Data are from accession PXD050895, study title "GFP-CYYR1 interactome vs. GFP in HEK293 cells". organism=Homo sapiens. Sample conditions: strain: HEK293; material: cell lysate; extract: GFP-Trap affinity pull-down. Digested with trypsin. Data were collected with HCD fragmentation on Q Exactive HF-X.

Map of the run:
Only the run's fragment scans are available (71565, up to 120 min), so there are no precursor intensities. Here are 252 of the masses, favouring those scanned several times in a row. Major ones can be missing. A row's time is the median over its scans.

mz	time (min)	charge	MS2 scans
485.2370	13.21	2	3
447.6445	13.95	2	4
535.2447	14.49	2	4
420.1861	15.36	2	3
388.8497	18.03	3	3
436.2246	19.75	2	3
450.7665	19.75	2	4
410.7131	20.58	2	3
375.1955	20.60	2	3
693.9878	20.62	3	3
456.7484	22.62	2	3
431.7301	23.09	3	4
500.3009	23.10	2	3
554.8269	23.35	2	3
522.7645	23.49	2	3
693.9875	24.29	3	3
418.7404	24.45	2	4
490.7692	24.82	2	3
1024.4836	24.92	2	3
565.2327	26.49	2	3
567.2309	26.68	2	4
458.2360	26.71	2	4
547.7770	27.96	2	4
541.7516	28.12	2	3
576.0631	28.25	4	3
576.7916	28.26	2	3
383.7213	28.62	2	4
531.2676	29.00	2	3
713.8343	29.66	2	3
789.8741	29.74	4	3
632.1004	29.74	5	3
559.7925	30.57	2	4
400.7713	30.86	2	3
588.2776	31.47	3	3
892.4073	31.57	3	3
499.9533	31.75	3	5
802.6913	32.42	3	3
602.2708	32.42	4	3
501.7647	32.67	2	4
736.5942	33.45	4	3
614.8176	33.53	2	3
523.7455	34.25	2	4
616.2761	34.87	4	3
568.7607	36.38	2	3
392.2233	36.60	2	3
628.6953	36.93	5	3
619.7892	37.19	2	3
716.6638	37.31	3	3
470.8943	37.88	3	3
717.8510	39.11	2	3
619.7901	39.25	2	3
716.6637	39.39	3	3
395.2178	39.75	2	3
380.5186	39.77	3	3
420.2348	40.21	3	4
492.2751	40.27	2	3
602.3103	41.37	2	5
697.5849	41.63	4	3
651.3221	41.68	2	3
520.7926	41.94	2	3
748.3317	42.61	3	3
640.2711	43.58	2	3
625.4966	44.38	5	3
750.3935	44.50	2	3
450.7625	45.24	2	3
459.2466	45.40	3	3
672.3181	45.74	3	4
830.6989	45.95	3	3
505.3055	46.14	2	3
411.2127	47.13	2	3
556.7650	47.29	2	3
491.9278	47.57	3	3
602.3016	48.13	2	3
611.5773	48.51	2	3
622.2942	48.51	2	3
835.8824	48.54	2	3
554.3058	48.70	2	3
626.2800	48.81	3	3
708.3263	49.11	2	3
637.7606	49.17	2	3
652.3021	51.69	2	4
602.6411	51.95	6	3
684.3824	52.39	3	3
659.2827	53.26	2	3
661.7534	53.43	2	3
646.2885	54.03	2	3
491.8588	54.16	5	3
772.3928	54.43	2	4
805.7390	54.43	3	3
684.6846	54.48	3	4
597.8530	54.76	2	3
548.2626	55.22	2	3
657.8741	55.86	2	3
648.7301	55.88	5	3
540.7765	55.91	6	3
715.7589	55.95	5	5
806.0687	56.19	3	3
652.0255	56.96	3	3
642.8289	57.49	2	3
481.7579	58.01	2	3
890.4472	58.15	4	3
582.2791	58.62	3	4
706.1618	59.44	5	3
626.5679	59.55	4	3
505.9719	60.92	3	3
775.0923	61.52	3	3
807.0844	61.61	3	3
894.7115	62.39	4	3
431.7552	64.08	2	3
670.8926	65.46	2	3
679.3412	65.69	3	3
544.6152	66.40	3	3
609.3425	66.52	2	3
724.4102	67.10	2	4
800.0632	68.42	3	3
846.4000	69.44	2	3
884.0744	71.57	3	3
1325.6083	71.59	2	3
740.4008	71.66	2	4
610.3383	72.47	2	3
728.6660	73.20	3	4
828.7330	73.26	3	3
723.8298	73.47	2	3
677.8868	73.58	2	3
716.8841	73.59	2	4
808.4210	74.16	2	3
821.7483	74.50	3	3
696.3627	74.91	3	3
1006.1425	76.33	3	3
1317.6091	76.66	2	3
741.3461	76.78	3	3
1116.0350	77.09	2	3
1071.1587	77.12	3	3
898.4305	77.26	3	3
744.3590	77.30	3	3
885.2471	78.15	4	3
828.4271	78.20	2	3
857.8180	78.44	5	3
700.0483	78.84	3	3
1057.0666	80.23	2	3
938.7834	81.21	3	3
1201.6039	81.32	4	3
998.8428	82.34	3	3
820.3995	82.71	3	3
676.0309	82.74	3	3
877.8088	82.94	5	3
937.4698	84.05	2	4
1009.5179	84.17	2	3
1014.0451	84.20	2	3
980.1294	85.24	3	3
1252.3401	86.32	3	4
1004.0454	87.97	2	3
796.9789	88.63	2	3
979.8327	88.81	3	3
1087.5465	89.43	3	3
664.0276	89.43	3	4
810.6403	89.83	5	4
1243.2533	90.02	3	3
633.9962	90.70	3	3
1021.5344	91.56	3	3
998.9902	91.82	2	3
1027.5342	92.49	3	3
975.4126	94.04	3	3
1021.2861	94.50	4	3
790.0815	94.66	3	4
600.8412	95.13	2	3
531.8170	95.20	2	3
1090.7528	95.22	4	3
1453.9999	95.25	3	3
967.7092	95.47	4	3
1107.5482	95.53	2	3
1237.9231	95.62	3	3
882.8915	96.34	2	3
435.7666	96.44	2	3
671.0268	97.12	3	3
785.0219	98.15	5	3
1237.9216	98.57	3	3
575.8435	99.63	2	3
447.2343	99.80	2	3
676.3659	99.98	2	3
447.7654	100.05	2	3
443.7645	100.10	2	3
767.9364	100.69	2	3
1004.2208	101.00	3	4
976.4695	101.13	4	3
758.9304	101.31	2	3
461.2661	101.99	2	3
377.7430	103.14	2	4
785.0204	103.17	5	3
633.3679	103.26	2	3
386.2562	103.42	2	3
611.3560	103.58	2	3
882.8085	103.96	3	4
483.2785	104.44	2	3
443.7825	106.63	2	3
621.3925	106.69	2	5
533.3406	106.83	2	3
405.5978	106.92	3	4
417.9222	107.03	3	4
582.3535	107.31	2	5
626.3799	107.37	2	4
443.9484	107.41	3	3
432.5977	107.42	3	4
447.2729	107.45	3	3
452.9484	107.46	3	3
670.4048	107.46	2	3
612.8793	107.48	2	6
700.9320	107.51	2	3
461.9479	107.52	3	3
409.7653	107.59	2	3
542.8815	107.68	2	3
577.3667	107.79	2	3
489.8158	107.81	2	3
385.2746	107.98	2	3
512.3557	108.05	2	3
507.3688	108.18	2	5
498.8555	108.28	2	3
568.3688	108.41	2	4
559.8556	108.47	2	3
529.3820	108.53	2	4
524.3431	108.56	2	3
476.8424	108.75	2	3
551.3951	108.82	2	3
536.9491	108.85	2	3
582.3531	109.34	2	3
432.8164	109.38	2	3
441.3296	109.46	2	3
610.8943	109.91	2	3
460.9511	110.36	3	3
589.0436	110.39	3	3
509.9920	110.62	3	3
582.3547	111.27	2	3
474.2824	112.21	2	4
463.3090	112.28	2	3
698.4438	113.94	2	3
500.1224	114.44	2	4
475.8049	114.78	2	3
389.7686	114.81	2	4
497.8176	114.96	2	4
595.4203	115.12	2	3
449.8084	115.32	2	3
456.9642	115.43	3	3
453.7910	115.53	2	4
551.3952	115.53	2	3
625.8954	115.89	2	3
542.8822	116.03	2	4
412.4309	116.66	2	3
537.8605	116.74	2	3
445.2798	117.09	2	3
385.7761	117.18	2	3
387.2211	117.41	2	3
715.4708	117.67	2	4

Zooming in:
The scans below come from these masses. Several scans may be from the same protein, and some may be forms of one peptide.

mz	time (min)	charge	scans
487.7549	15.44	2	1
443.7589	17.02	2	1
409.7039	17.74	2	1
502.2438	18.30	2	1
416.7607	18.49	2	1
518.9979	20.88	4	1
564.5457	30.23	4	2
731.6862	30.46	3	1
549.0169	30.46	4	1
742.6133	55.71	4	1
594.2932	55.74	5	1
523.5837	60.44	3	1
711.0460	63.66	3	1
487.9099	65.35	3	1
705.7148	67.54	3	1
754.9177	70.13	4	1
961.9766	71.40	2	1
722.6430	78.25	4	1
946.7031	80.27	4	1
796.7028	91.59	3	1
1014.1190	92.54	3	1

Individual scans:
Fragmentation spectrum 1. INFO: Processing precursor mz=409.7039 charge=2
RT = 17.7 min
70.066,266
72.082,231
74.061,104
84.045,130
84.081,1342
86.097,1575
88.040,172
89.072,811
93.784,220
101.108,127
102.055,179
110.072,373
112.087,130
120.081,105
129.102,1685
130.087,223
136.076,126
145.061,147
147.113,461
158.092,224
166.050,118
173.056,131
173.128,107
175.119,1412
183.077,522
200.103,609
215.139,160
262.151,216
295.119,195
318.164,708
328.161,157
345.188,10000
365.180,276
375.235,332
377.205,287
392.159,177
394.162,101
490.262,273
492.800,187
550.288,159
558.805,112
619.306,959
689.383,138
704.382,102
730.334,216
Call: AQEDISR, firm, 99%
From: E3 ubiquitin-protein ligase BRE1A (RNF20, Q5VTR2) (or a close relative)
Ion assignments: imm(E-H2O) (84.045); imm(L/I) (86.097); imm(D) (88.040); imm(E) (102.055); imm(R-NH3) (112.087); y1-NH3 (158.092); y1 (175.119); b2-NH3 (183.077); b2 (200.103); y2 (262.151); y6-H2O 2+ (365.180); y3 (375.235); y4 (490.262); y5 (619.306); y6-NH3 (730.334)

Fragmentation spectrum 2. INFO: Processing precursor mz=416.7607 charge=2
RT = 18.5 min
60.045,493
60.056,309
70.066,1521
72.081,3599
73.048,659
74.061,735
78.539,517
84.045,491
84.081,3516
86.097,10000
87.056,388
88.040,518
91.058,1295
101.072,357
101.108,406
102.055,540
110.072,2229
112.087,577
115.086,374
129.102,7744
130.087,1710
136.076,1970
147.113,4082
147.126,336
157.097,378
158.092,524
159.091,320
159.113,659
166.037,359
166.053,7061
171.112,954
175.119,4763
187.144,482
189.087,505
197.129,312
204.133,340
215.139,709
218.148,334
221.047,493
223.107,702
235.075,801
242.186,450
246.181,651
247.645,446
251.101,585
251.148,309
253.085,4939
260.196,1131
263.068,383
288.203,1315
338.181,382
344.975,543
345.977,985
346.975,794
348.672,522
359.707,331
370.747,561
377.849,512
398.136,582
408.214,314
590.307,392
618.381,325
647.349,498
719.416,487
Call: LTKLTEK, tentative, 40% or TLLTEKK, tentative, 40%
From: Adenosylhomocysteinase (AHCY, P23526), if the peptide is right
Ion assignments (top candidate): imm(T) (74.061); imm(E-H2O) (84.045); imm(K-NH3) (84.081); imm(L/I) (86.097); imm(K) (101.108); imm(E) (102.055); y1-H2O (129.102); y1-NH3 (130.087); y1 (147.113); a2 (187.144); b2-H2O (197.129); b2 (215.139); y5 (618.381); y6 (719.416)

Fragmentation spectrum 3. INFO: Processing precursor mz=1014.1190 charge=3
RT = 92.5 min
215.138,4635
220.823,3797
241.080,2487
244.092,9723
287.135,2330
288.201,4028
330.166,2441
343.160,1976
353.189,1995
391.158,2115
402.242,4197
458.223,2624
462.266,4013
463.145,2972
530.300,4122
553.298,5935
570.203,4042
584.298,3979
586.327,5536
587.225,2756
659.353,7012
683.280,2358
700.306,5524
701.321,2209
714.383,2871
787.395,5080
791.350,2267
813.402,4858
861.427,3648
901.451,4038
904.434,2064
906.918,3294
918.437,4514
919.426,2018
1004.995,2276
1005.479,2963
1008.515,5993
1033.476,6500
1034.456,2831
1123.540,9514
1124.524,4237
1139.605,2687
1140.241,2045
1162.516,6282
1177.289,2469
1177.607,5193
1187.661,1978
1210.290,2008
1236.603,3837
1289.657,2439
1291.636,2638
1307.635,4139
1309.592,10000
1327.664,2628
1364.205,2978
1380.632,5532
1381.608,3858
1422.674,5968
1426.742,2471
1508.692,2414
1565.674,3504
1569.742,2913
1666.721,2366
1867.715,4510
Call: QEEEALLSEMDVTGQAFEDMQEQNIR, firm, 99%
From: E3 ubiquitin-protein ligase BRE1A (RNF20, Q5VTR2)
Ion assignments: b2-NH3 (241.080); internal TGQ (287.135); y2 (288.201); internal LSE (330.166); y3 (402.242); internal SEMD (463.145); y4 (530.300); b5-NH3 (570.203); b5 (587.225); y5 (659.353); b6-NH3 (683.280); b6 (700.306); y6 (787.395); b7 (813.402); y7 (918.437); y8 (1033.476); y9 (1162.516); y10 (1309.592); y11 (1380.632); y12 (1508.692); y13 (1565.674); y14 (1666.721)

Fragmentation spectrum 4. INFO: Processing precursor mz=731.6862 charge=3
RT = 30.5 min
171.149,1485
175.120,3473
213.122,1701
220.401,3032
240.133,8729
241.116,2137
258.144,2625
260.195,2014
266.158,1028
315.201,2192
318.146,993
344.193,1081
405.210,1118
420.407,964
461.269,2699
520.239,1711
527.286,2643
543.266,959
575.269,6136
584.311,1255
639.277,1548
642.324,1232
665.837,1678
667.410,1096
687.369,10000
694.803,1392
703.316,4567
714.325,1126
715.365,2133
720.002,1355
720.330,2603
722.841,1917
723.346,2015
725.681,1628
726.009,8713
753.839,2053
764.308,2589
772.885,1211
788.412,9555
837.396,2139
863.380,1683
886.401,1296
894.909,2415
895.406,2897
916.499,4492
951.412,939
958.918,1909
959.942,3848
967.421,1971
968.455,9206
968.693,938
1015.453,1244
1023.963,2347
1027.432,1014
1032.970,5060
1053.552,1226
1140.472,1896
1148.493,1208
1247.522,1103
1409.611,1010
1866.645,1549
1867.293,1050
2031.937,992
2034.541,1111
Call: KEFDEDVYNHKTPESNIK, firm, 99%
From: Elongator complex protein 4 (ELP4, Q96EB1)
Ion assignments: b2-H2O (240.133); b2-NH3 (241.116); b2 (258.144); y2 (260.195); internal HK (266.158); y6 2+ (344.193); b3 (405.210); y4 (461.269); b4 (520.239); y9 2+ (527.286); internal YNHK (543.266); y10 2+ (584.311); b10 2+ (639.277); y11 2+ (665.837); y6 (687.369); b11-NH3 2+ (694.803); b11 2+ (703.316); y12 2+ (715.365); p-H2O 3+ (725.681); p-NH3 3+ (726.009); b12 2+ (753.839); b6 (764.308); y13 2+ (772.885); y7 (788.412); y14 2+ (837.396); b7 (863.380); y15-NH3 2+ (886.401); y15 2+ (894.909); y15 2+ isotope (895.406); y8 (916.499); b16-NH3 2+ (958.918); y16-NH3 2+ (959.942); b16 2+ (967.421); y16 2+ (968.455); b17-NH3 2+ (1015.453); b17 2+ (1023.963); y17 2+ (1032.970); y9 (1053.552); b9 (1140.472)

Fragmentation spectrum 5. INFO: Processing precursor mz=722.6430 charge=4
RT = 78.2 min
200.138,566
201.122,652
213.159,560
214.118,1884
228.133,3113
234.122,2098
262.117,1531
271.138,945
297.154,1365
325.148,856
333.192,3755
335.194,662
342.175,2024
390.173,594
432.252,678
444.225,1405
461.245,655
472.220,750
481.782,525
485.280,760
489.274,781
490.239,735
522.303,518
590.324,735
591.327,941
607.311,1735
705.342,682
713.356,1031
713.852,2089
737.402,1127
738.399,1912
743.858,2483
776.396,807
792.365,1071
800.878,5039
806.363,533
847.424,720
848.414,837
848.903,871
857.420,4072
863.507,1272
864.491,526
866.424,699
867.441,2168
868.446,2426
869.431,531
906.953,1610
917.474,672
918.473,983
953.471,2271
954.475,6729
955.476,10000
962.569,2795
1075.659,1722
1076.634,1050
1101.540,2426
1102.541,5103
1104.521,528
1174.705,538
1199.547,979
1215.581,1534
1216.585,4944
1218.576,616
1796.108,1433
Call: ISAIHILDVLVLNGTDVREQHFNQR, good, 90%
From: Cap-specific mRNA (nucleoside-2'-O-)-methyltransferase 1 (CMTR1, Q8N1G2)
Ion assignments: b2 (201.122); internal FNQ (390.173); b8 2+ (432.252); b9 2+ (481.782); b5 (522.303); y9 2+ (607.311); y12 2+ (743.858); y13-NH3 2+ (792.365); y13 2+ (800.878); y14-H2O 2+ (848.414); y14-NH3 2+ (848.903); y14 2+ (857.420); b8 (863.507); y15 2+ (906.953); b9 (962.569); b10 (1075.659); b11 (1174.705)
Probably co-isolated: AGVNFSEFTGVWK (2+, m/z 721.36): b3 (228.133); y2 (333.192); b4 (342.175); y5 (590.324); y8 (953.471)

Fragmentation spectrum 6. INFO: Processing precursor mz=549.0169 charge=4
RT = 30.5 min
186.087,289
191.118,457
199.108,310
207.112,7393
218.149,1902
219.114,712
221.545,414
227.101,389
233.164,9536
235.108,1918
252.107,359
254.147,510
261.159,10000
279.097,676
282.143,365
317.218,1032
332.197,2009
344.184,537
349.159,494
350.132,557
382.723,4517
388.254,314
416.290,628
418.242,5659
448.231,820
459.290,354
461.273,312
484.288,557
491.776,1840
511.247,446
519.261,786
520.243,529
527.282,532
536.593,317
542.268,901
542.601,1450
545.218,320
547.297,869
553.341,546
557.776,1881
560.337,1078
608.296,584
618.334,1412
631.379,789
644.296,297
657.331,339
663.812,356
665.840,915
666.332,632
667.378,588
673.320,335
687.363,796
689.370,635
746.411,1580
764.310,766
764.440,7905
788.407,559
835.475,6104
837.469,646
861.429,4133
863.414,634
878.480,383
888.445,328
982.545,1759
The same neutral mass as scan 4, in a different charge state and at about the same time. Shared peaks include scan 4's b4, b6, y4, y6, y6 2+, y7, y9 2+ and y11 2+.
Call: KEFDEDVYNHKTPESNIK, good, 90%
From: Elongator complex protein 4 (ELP4, Q96EB1)
Ion assignments: b4-NH3 2+ (252.107); y6 2+ (344.184); y4 (461.273); b4 (520.243); y9 2+ (527.282); y11-NH3 2+ (657.331); y11 2+ (665.840); y6 (687.363); b6 (764.310); y7 (788.407)
Probably co-isolated: IFAPNHVVAK (2+, m/z 548.32): y2 (218.149); b2 (261.159); y3 (317.218); b3 (332.197); y5 (553.341); y7 (764.440); y8 (835.475); b8 (878.480); y9 (982.545)

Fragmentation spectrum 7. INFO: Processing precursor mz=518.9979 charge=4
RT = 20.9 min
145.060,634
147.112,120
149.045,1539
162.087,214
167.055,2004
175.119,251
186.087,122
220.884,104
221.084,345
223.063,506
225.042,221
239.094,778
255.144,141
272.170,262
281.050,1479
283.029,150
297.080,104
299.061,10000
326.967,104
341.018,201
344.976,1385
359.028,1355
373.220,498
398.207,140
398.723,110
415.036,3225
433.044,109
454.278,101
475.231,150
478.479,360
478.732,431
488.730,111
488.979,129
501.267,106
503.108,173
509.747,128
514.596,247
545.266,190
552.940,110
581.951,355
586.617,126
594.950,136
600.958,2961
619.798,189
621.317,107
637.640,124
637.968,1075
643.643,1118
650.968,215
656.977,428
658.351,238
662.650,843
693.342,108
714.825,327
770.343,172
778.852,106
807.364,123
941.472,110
Call: SGQGSDRGSGSRPGIEGDTPR, firm, 99%
From: Isoform LCRMP-4 of Dihydropyrimidinase-related protein 3 (DPYSL3, Q14195-2)
Ion assignments: b2 (145.060); y1 (175.119); y2-NH3 (255.144); y2 (272.170); y3 (373.220); y15 3+ (514.596); y5 (545.266); y16 3+ (552.940); y17 3+ (581.951); y18 3+ (600.958); y12 2+ (621.317); y19 3+ (643.643); y20 3+ (662.650); y14 2+ (693.342); y9 (941.472)

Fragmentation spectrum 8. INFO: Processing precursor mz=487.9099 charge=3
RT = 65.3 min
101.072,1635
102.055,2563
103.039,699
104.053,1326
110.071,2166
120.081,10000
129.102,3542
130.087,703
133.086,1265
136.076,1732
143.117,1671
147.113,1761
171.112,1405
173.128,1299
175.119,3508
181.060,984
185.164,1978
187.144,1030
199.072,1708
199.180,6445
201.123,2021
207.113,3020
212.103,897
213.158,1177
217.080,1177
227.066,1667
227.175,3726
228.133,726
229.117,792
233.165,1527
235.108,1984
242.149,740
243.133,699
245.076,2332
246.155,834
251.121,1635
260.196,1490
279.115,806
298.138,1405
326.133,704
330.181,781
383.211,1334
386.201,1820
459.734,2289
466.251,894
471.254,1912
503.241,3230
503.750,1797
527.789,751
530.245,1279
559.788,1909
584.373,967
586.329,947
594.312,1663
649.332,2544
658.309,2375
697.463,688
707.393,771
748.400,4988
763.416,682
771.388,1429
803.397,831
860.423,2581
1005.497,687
Call: EDVLSFIQM[+15.9949]HRA, firm, 99%
From: Cap-specific mRNA (nucleoside-2'-O-)-methyltransferase 1 (CMTR1, Q8N1G2)
Ion assignments: imm(Q) (101.072); a1 (102.055); imm(M) (104.053); imm(H) (110.071); imm(F) (120.081); a2 (217.080); b2-H2O (227.066); b2 (245.076); y2 (246.155); b3-H2O (326.133); y3 (383.211); y6 2+ (386.201); y7 2+ (459.734); y4-CH4SO (466.251); y8 2+ (503.241); y9-CH4SO 2+ (527.789); y4 (530.245); y9 2+ (559.788); y5-CH4SO (594.312); y5 (658.309); y6-CH4SO (707.393); y6 (771.388); y8 (1005.497)

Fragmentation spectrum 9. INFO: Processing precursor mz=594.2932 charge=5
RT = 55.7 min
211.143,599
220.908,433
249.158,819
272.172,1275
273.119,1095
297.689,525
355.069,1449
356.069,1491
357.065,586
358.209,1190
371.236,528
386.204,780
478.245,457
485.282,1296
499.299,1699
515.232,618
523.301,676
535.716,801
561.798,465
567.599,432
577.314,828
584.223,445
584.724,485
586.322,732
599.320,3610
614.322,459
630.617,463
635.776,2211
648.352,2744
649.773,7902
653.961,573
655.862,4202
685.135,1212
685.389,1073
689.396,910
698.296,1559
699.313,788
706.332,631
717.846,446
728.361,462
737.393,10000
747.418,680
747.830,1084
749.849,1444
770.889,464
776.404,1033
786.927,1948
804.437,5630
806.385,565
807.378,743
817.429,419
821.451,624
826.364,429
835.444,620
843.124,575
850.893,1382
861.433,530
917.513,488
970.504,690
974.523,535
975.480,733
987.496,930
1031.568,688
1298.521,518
Call: RGWDSSHEDDLPVYLARPGTTDQVPR, firm, 99%
From: Isoform LCRMP-4 of Dihydropyrimidinase-related protein 3 (DPYSL3, Q14195-2)
Ion assignments: internal LP (211.143); y2 (272.172); y3 (371.236); y4 (499.299); b4 (515.232); b9 2+ (535.716); b10-H2O 2+ (584.223); b10-NH3 2+ (584.724); y11 2+ (599.320); y5 (614.322); b11 2+ (649.773); y12 2+ (655.862); b12 2+ (698.296); y13 2+ (737.393); b13 2+ (747.830); y14 2+ (786.927); b7 (826.364); y15 2+ (835.444); y9 (970.504); b11 (1298.521)

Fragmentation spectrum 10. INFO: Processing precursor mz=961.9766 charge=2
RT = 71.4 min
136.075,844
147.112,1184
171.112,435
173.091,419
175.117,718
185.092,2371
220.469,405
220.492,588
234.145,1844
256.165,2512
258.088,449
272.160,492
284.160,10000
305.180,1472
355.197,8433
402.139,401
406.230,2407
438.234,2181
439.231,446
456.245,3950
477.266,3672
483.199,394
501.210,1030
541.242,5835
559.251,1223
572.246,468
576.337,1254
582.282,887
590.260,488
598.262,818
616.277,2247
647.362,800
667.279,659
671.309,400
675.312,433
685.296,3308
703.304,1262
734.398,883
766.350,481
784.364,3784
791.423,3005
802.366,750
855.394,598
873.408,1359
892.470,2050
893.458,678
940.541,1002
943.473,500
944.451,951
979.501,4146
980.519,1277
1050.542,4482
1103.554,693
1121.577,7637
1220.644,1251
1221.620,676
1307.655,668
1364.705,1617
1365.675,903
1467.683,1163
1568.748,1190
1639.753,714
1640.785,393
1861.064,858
Call: [+42.0106]-AAVATCGSVAASTGSAVATASK, firm, 99%
From: Elongator complex protein 4 (ELP4, Q96EB1)
Ion assignments: y1 (147.112); internal AV (171.112); internal AT (173.091); b2 (185.092); y2 (234.145); a3 (256.165); internal VAT (272.160); b3 (284.160); y3 (305.180); b4 (355.197); y4 (406.230); b5-H2O (438.234); b5 (456.245); y5 (477.266); b6-H2O (541.242); b6 (559.251); y6 (576.337); b7-H2O (598.262); b7 (616.277); y7 (647.362); a8 (675.312); b8-H2O (685.296); b8 (703.304); y8 (734.398); b9-H2O (784.364); y9 (791.423); b9 (802.366); b10-H2O (855.394); b10 (873.408); y10 (892.470); b11 (944.451); y11 (979.501); y12 (1050.542); y13-H2O (1103.554); y13 (1121.577); y14 (1220.644); y15 (1307.655); y16 (1364.705); y17 (1467.683); y18 (1568.748)

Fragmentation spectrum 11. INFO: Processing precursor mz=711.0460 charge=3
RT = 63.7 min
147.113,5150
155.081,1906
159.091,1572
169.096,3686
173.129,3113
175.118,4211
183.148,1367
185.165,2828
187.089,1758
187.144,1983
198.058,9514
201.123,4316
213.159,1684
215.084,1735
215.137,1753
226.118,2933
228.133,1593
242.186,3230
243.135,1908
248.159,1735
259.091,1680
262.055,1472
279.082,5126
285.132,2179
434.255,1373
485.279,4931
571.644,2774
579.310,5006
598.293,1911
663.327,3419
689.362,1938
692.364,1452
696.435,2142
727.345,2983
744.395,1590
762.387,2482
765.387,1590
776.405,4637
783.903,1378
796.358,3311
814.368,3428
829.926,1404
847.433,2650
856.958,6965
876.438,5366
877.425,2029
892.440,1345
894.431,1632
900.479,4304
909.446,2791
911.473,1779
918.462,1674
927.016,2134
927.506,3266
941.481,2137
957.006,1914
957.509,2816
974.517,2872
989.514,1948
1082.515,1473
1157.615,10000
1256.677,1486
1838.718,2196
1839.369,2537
Call: MM[+15.9949]ANGILKVPAINVNDSVTK, good, 90% or M[+15.9949]MANGILKVPAINVNDSVTK, speculative, 10%
From: Adenosylhomocysteinase (AHCY, P23526)
Ion assignments (top candidate): y1 (147.113); b2-CH4SO (215.084); y2 (248.159); b2 (279.082); y4 (434.255); y11 2+ (579.310); y6 (663.327); y7-H2O (744.395); y7 (762.387); y8 (876.438); y18 2+ (927.016); b9 (974.517); y9 (989.514); y11 (1157.615); y12 (1256.677)

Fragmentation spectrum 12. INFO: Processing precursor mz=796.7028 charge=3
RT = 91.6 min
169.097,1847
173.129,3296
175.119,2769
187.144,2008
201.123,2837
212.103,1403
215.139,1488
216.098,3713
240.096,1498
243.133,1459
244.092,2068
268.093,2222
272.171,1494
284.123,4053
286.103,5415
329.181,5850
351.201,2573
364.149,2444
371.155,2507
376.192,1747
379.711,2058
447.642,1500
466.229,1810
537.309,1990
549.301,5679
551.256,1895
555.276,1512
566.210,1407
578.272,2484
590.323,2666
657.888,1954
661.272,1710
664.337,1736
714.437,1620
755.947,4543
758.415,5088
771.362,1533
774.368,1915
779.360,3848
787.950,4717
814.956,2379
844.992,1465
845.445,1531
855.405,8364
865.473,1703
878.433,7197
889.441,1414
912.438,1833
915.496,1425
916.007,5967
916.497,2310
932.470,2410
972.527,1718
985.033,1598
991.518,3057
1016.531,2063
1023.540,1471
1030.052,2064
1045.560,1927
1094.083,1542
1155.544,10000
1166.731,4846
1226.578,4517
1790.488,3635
Call: DSTFDLPADSIAPFHICYYGR, good, 90%
From: Cap-specific mRNA (nucleoside-2'-O-)-methyltransferase 1 (CMTR1, Q8N1G2)
Ion assignments: y1 (175.119); internal PAD (284.123); b3-H2O (286.103); internal TFD (364.149); internal PADS (371.155); internal PADSIA (555.276); b5 (566.210); y9 2+ (578.272); y5 (661.272); y13 2+ (771.362); y6 (774.368); y15 2+ (855.405); y9 (1155.544); y10 (1226.578)

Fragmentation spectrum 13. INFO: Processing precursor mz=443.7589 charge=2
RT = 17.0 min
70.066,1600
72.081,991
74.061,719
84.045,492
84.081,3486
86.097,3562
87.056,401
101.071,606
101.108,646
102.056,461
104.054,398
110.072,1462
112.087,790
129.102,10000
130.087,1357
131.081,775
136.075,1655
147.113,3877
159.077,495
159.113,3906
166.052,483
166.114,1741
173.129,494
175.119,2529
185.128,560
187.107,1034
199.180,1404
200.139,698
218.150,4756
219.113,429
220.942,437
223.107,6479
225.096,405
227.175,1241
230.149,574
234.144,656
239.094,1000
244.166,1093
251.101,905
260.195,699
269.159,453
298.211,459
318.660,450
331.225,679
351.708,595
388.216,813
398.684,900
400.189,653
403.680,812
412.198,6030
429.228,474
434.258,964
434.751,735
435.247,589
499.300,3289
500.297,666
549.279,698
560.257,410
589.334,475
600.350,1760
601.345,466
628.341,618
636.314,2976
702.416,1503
Call: GTKTPINR, good, 95%
From: Metastasis-associated protein MTA2 (MTA2, O94776)
Ion assignments: imm(P) (70.066); imm(T) (74.061); imm(K-NH3) (84.081); imm(L/I) (86.097); imm(N) (87.056); imm(K) (101.108); imm(R-NH3) (112.087); a2 (131.081); b2 (159.077); y1 (175.119); b3-H2O (269.159); b4 (388.216); p-H2O 2+ (434.751); p-NH3 2+ (435.247); y4 (499.300); y5 (600.350)

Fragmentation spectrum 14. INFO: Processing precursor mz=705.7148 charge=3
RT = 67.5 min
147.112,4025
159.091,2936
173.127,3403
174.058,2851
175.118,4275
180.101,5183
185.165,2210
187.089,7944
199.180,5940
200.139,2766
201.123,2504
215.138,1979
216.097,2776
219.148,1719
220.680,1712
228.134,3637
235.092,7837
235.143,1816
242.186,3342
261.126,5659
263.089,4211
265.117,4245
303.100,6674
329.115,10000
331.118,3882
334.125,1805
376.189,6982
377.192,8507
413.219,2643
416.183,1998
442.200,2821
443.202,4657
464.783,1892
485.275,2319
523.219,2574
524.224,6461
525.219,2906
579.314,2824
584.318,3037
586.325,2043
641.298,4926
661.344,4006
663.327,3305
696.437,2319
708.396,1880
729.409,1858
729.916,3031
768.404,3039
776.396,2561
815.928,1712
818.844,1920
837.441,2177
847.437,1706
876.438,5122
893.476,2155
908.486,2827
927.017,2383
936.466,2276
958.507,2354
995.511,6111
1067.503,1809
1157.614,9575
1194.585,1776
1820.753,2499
Compared with scan 11, this peptide measures about 15.99 Da lighter. Shared peaks include that scan's y1, y6, y8, y11, y11 2+ and y18 2+. Shifted by that mass: scan 11's b2 to 263.089, b9 to 958.507.
Call: MMANGILKVPAINVNDSVTK, good, 90%
From: Adenosylhomocysteinase (AHCY, P23526)
Ion assignments: y1 (147.112); a2 (235.092); b2 (263.089); b3 (334.125); y11 2+ (579.314); y6 (663.327); y8 (876.438); y18 2+ (927.017); b9 (958.507); y11 (1157.614)

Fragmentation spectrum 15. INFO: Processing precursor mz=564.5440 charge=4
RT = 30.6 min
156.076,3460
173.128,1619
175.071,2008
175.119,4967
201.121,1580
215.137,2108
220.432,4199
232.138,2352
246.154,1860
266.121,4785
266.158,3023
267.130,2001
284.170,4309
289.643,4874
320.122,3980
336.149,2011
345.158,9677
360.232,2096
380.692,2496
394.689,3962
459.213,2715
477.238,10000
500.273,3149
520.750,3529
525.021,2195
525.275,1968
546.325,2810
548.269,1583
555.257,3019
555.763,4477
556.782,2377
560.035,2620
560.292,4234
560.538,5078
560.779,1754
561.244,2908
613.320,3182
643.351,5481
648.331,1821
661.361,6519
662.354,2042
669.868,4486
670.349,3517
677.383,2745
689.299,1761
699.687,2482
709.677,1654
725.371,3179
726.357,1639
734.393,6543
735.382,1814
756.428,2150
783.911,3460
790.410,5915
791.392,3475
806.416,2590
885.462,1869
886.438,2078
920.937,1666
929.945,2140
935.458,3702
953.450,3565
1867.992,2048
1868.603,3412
Call: GTHQHQVELIERDEVSLHK, firm, 99%
From: E3 ubiquitin-protein ligase BRE1A (RNF20, Q5VTR2)
Ion assignments: y2-H2O (266.158); y2 (284.170); b6-H2O 2+ (336.149); b6 2+ (345.158); b7 2+ (394.689); b8 2+ (459.213); y17 4+ (525.021); y17 4+ isotope (525.275); y9-NH3 2+ (548.269); y9 2+ (556.782); p-H2O 4+ (560.035); p-NH3 4+ (560.292); p-NH3 4+ isotope (560.538); b5 (561.244); y10 2+ (613.320); y11-NH3 2+ (661.361); y11 2+ (669.868); b6 (689.299); y17 3+ (699.687); y12-H2O 2+ (725.371); y12 2+ (734.393); y13 2+ (783.911); b15 2+ (886.438); b16-H2O 2+ (920.937); b16 2+ (929.945)

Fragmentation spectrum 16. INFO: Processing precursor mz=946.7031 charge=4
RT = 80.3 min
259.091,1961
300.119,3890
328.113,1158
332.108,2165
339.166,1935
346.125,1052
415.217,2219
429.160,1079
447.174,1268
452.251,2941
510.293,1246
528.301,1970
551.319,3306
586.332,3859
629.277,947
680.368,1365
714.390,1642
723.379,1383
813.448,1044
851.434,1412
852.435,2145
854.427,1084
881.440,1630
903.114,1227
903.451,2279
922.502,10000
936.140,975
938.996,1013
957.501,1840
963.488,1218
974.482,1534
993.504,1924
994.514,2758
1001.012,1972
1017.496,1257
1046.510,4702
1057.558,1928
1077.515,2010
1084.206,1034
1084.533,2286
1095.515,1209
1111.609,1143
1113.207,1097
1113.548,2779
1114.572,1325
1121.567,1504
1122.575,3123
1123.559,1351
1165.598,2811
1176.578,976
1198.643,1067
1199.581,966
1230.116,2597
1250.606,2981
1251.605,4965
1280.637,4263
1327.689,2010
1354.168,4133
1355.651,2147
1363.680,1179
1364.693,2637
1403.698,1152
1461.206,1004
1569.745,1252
Call: STEESLSEDVFTESELSPIREELVSSDELRQDK, firm, 99%
From: Isoform 2 of Oxidation resistance protein 1 (OXR1, Q8N573-2) (or a close relative)
Ion assignments: b3-H2O (300.119); internal EES-H2O (328.113); internal SED (332.108); internal EES (346.125); b4-H2O (429.160); b4 (447.174); b6-H2O (629.277); y14 2+ (852.435); y23 3+ (903.114); y7 (903.451); y24 3+ (936.140); y16 2+ (957.501); y25 3+ (974.482); y17 2+ (1001.012); y26 3+ (1017.496); y27 3+ (1046.510); y18 2+ (1057.558); y9 (1077.515); y28 3+ (1084.206); y28 3+ isotope (1084.533); y29 3+ (1113.207); y19-NH3 2+ (1113.548); y20 2+ (1165.598); y10 (1176.578); y21 2+ (1230.116); y22 2+ (1280.637); y24 2+ (1403.698); y25 2+ (1461.206)

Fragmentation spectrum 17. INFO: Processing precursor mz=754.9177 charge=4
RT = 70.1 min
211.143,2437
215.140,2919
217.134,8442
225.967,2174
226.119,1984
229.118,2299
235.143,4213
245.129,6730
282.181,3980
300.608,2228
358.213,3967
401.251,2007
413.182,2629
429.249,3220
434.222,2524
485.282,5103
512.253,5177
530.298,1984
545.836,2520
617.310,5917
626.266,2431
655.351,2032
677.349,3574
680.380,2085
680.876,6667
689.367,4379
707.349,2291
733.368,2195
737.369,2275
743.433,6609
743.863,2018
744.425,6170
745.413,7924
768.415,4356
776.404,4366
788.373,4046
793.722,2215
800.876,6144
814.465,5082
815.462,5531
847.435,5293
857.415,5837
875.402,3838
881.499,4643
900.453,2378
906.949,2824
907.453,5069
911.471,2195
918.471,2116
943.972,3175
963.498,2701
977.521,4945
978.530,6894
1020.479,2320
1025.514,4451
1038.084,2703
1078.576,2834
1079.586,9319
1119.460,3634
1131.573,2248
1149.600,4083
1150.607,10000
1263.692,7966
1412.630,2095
Call: KISAIHILDVLVLNGTDVREQHFNQR with an M+1 precursor, tentative, 60%
From: Cap-specific mRNA (nucleoside-2'-O-)-methyltransferase 1 (CMTR1, Q8N1G2), if the peptide is right
Ion assignments: b10 2+ (545.836); y12 2+ (743.863); y13 2+ (800.876); y14 2+ (857.415); y15 2+ (906.949); y15 2+ isotope (907.453); y16 2+ (963.498)

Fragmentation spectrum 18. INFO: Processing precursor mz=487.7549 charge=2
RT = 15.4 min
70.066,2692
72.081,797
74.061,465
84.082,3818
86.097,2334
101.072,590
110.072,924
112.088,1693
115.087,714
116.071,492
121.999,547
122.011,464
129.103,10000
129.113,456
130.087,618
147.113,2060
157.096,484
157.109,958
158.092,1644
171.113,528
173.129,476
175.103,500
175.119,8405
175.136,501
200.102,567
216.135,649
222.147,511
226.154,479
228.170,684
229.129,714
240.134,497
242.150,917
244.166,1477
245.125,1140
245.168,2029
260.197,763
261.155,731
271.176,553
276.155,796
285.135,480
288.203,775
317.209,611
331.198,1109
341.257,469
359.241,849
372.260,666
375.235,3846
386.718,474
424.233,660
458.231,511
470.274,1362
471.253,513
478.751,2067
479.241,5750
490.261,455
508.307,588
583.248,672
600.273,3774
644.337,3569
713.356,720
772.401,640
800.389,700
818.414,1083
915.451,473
Against scan 1, the neutral mass is about 156.10 Da heavier. Shared peaks include scan 1's y1, y3 and y4.
Call: RAQEDISR, firm, 99%
From: E3 ubiquitin-protein ligase BRE1A (RNF20, Q5VTR2) (or a close relative)
Ion assignments: imm(L/I) (86.097); imm(Q) (101.072); imm(R-NH3) (112.088); a1 (129.113); y1-H2O (157.109); y1-NH3 (158.092); y1 (175.119); y2-NH3 (245.125); y3 (375.235); p-H2O 2+ (478.751); p-NH3 2+ (479.241); y4 (490.261); b5-NH3 (583.248); b5 (600.273); b6 (713.356); b7 (800.389)

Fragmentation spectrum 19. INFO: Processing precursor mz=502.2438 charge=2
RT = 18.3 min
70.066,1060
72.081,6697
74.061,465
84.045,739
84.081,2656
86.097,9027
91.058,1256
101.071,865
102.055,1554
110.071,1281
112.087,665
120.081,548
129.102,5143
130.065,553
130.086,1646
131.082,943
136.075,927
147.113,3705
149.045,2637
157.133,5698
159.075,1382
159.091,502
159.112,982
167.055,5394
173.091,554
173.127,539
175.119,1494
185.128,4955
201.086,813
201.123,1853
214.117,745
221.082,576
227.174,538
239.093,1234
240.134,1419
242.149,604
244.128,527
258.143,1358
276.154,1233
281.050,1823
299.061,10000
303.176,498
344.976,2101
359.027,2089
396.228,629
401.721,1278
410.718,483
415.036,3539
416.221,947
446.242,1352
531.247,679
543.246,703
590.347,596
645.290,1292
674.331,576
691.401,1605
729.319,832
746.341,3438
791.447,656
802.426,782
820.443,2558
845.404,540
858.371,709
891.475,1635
Call: ASVTNDSGPR, firm, 99%
From: Elongator complex protein 4 (ELP4, Q96EB1)
Ion assignments: imm(P) (70.066); imm(V) (72.081); imm(T) (74.061); imm(R-NH3) (112.087); a2 (131.082); b2 (159.075); y1 (175.119); b3-H2O (240.134); b3 (258.143); y4 (416.221); y5 (531.247); y6 (645.290); y7-NH3 (729.319); y7 (746.341); y8 (845.404)

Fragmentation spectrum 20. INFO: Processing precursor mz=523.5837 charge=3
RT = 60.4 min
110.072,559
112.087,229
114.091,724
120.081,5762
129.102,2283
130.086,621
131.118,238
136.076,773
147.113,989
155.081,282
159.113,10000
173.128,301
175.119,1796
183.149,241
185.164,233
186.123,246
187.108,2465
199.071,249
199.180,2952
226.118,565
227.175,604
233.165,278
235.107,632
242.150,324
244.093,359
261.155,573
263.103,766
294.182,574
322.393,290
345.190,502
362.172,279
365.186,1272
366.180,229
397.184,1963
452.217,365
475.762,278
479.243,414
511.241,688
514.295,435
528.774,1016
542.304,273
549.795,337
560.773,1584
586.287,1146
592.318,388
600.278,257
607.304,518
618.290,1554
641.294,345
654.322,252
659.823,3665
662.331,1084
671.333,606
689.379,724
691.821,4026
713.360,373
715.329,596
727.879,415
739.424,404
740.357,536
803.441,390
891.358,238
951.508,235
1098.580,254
Call: SVFDVLDGEEM[+15.9949]RR, firm, 99%
From: Cap-specific mRNA (nucleoside-2'-O-)-methyltransferase 1 (CMTR1, Q8N1G2)
Ion assignments: imm(R-NH3) (112.087); imm(F) (120.081); a2 (159.113); y1 (175.119); b2 (187.108); internal FD-CO (235.107); internal FD (263.103); internal VFD (362.172); y6-CH4SO 2+ (365.186); y6 2+ (397.184); y8-CH4SO 2+ (479.243); y8 2+ (511.241); y9-CH4SO 2+ (528.774); y9 2+ (560.773); y10-CH4SO 2+ (586.287); y10 2+ (618.290); y11-CH4SO 2+ (659.823); y11 2+ (691.821); y7-NH3 (891.358)

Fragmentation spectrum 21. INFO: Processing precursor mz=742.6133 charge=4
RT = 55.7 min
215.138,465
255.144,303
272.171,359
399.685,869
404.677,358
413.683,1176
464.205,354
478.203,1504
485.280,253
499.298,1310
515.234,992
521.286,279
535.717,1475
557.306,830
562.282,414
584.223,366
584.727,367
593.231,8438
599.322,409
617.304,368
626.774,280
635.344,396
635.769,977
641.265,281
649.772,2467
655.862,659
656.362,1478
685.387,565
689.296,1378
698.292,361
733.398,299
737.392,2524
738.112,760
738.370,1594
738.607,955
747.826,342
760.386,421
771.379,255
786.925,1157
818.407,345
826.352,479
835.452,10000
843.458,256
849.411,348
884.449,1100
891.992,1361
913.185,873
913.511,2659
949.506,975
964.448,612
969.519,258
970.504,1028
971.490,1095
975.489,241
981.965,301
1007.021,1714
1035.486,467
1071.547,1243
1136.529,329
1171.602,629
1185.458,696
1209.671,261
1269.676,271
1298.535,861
Same neutral mass as scan 9, at another charge and at about the same time. The peaks in common include scan 9's y2, y4, y9, y11 2+, y12 2+, y13 2+, y14 2+ and y15 2+.
Call: RGWDSSHEDDLPVYLARPGTTDQVPR, firm, 99%
From: Isoform LCRMP-4 of Dihydropyrimidinase-related protein 3 (DPYSL3, Q14195-2)
Ion assignments: y2-NH3 (255.144); y2 (272.171); b7-H2O 2+ (404.677); b7 2+ (413.683); b8 2+ (478.203); y4 (499.298); b4 (515.234); b9 2+ (535.717); y15 3+ (557.306); b10-H2O 2+ (584.223); b10-H2O 2+ isotope (584.727); b10 2+ (593.231); y11 2+ (599.322); b11-NH3 2+ (641.265); b11 2+ (649.772); y12 2+ (655.862); b6 (689.296); b12 2+ (698.292); y13 2+ (737.392); p-H2O 4+ (738.112); p-H2O 4+ isotope (738.370); b13 2+ (747.826); y20 3+ (760.386); y14 2+ (786.925); y22 3+ (818.407); b7 (826.352); y15 2+ (835.452); y16 2+ (891.992); y17 2+ (949.506); y9 (970.504); y18 2+ (1007.021); y19 2+ (1071.547); b10 (1185.458); b11 (1298.535)

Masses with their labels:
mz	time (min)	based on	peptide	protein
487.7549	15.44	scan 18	RAQEDISR	RNF20 (or a close relative)
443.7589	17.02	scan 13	GTKTPINR	MTA2
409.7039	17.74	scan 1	AQEDISR	RNF20 (or a close relative)
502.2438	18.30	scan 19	ASVTNDSGPR	ELP4
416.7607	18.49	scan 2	LTKLTEK (only a guess)	AHCY, if the peptide is right
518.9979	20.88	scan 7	SGQGSDRGSGSRPGIEGDTPR	DPYSL3
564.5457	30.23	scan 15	GTHQHQVELIERDEVSLHK	RNF20
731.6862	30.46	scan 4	KEFDEDVYNHKTPESNIK	ELP4
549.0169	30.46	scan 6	KEFDEDVYNHKTPESNIK	ELP4
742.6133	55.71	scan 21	RGWDSSHEDDLPVYLARPGTTDQVPR	DPYSL3
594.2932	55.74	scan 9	RGWDSSHEDDLPVYLARPGTTDQVPR	DPYSL3
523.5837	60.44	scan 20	SVFDVLDGEEM[+15.9949]RR	CMTR1
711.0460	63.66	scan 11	MM[+15.9949]ANGILKVPAINVNDSVTK (site uncertain)	AHCY
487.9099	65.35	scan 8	EDVLSFIQM[+15.9949]HRA	CMTR1
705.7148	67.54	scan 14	MMANGILKVPAINVNDSVTK	AHCY
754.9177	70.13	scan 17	KISAIHILDVLVLNGTDVREQHFNQR with an M+1 precursor (uncertain)	CMTR1, if the peptide is right
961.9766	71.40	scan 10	[+42.0106]-AAVATCGSVAASTGSAVATASK	ELP4
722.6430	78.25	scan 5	ISAIHILDVLVLNGTDVREQHFNQR	CMTR1
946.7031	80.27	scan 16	STEESLSEDVFTESELSPIREELVSSDELRQDK	OXR1 (or a close relative)
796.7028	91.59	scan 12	DSTFDLPADSIAPFHICYYGR	CMTR1
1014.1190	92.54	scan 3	QEEEALLSEMDVTGQAFEDMQEQNIR	RNF20

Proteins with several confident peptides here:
- Scans 1, 3, 15 and 18: 4 peptides of E3 ubiquitin-protein ligase BRE1A (RNF20, Q5VTR2). These scans cover residues 414-432, 723-748 and 881-888 of its 975 residues. 2 of the peptides could also come from a close relative.
- Scans 4, 6, 10 and 19: 3 peptides of Elongator complex protein 4 (ELP4, Q96EB1). These scans cover residues 2-23, 36-45 and 140-157 of its 424 residues.
- Scans 5, 8, 12 and 20: 4 peptides of Cap-specific mRNA (nucleoside-2'-O-)-methyltransferase 1 (CMTR1, Q8N1G2). These scans cover residues 204-216, 655-679, 778-798 and 824-835 of its 835 residues. Scan 17 may belong here too.
- Scans 7, 9 and 21: 2 peptides of Isoform LCRMP-4 of Dihydropyrimidinase-related protein 3 (DPYSL3, Q14195-2). These scans cover residues 6-31 and 67-87 of its 684 residues.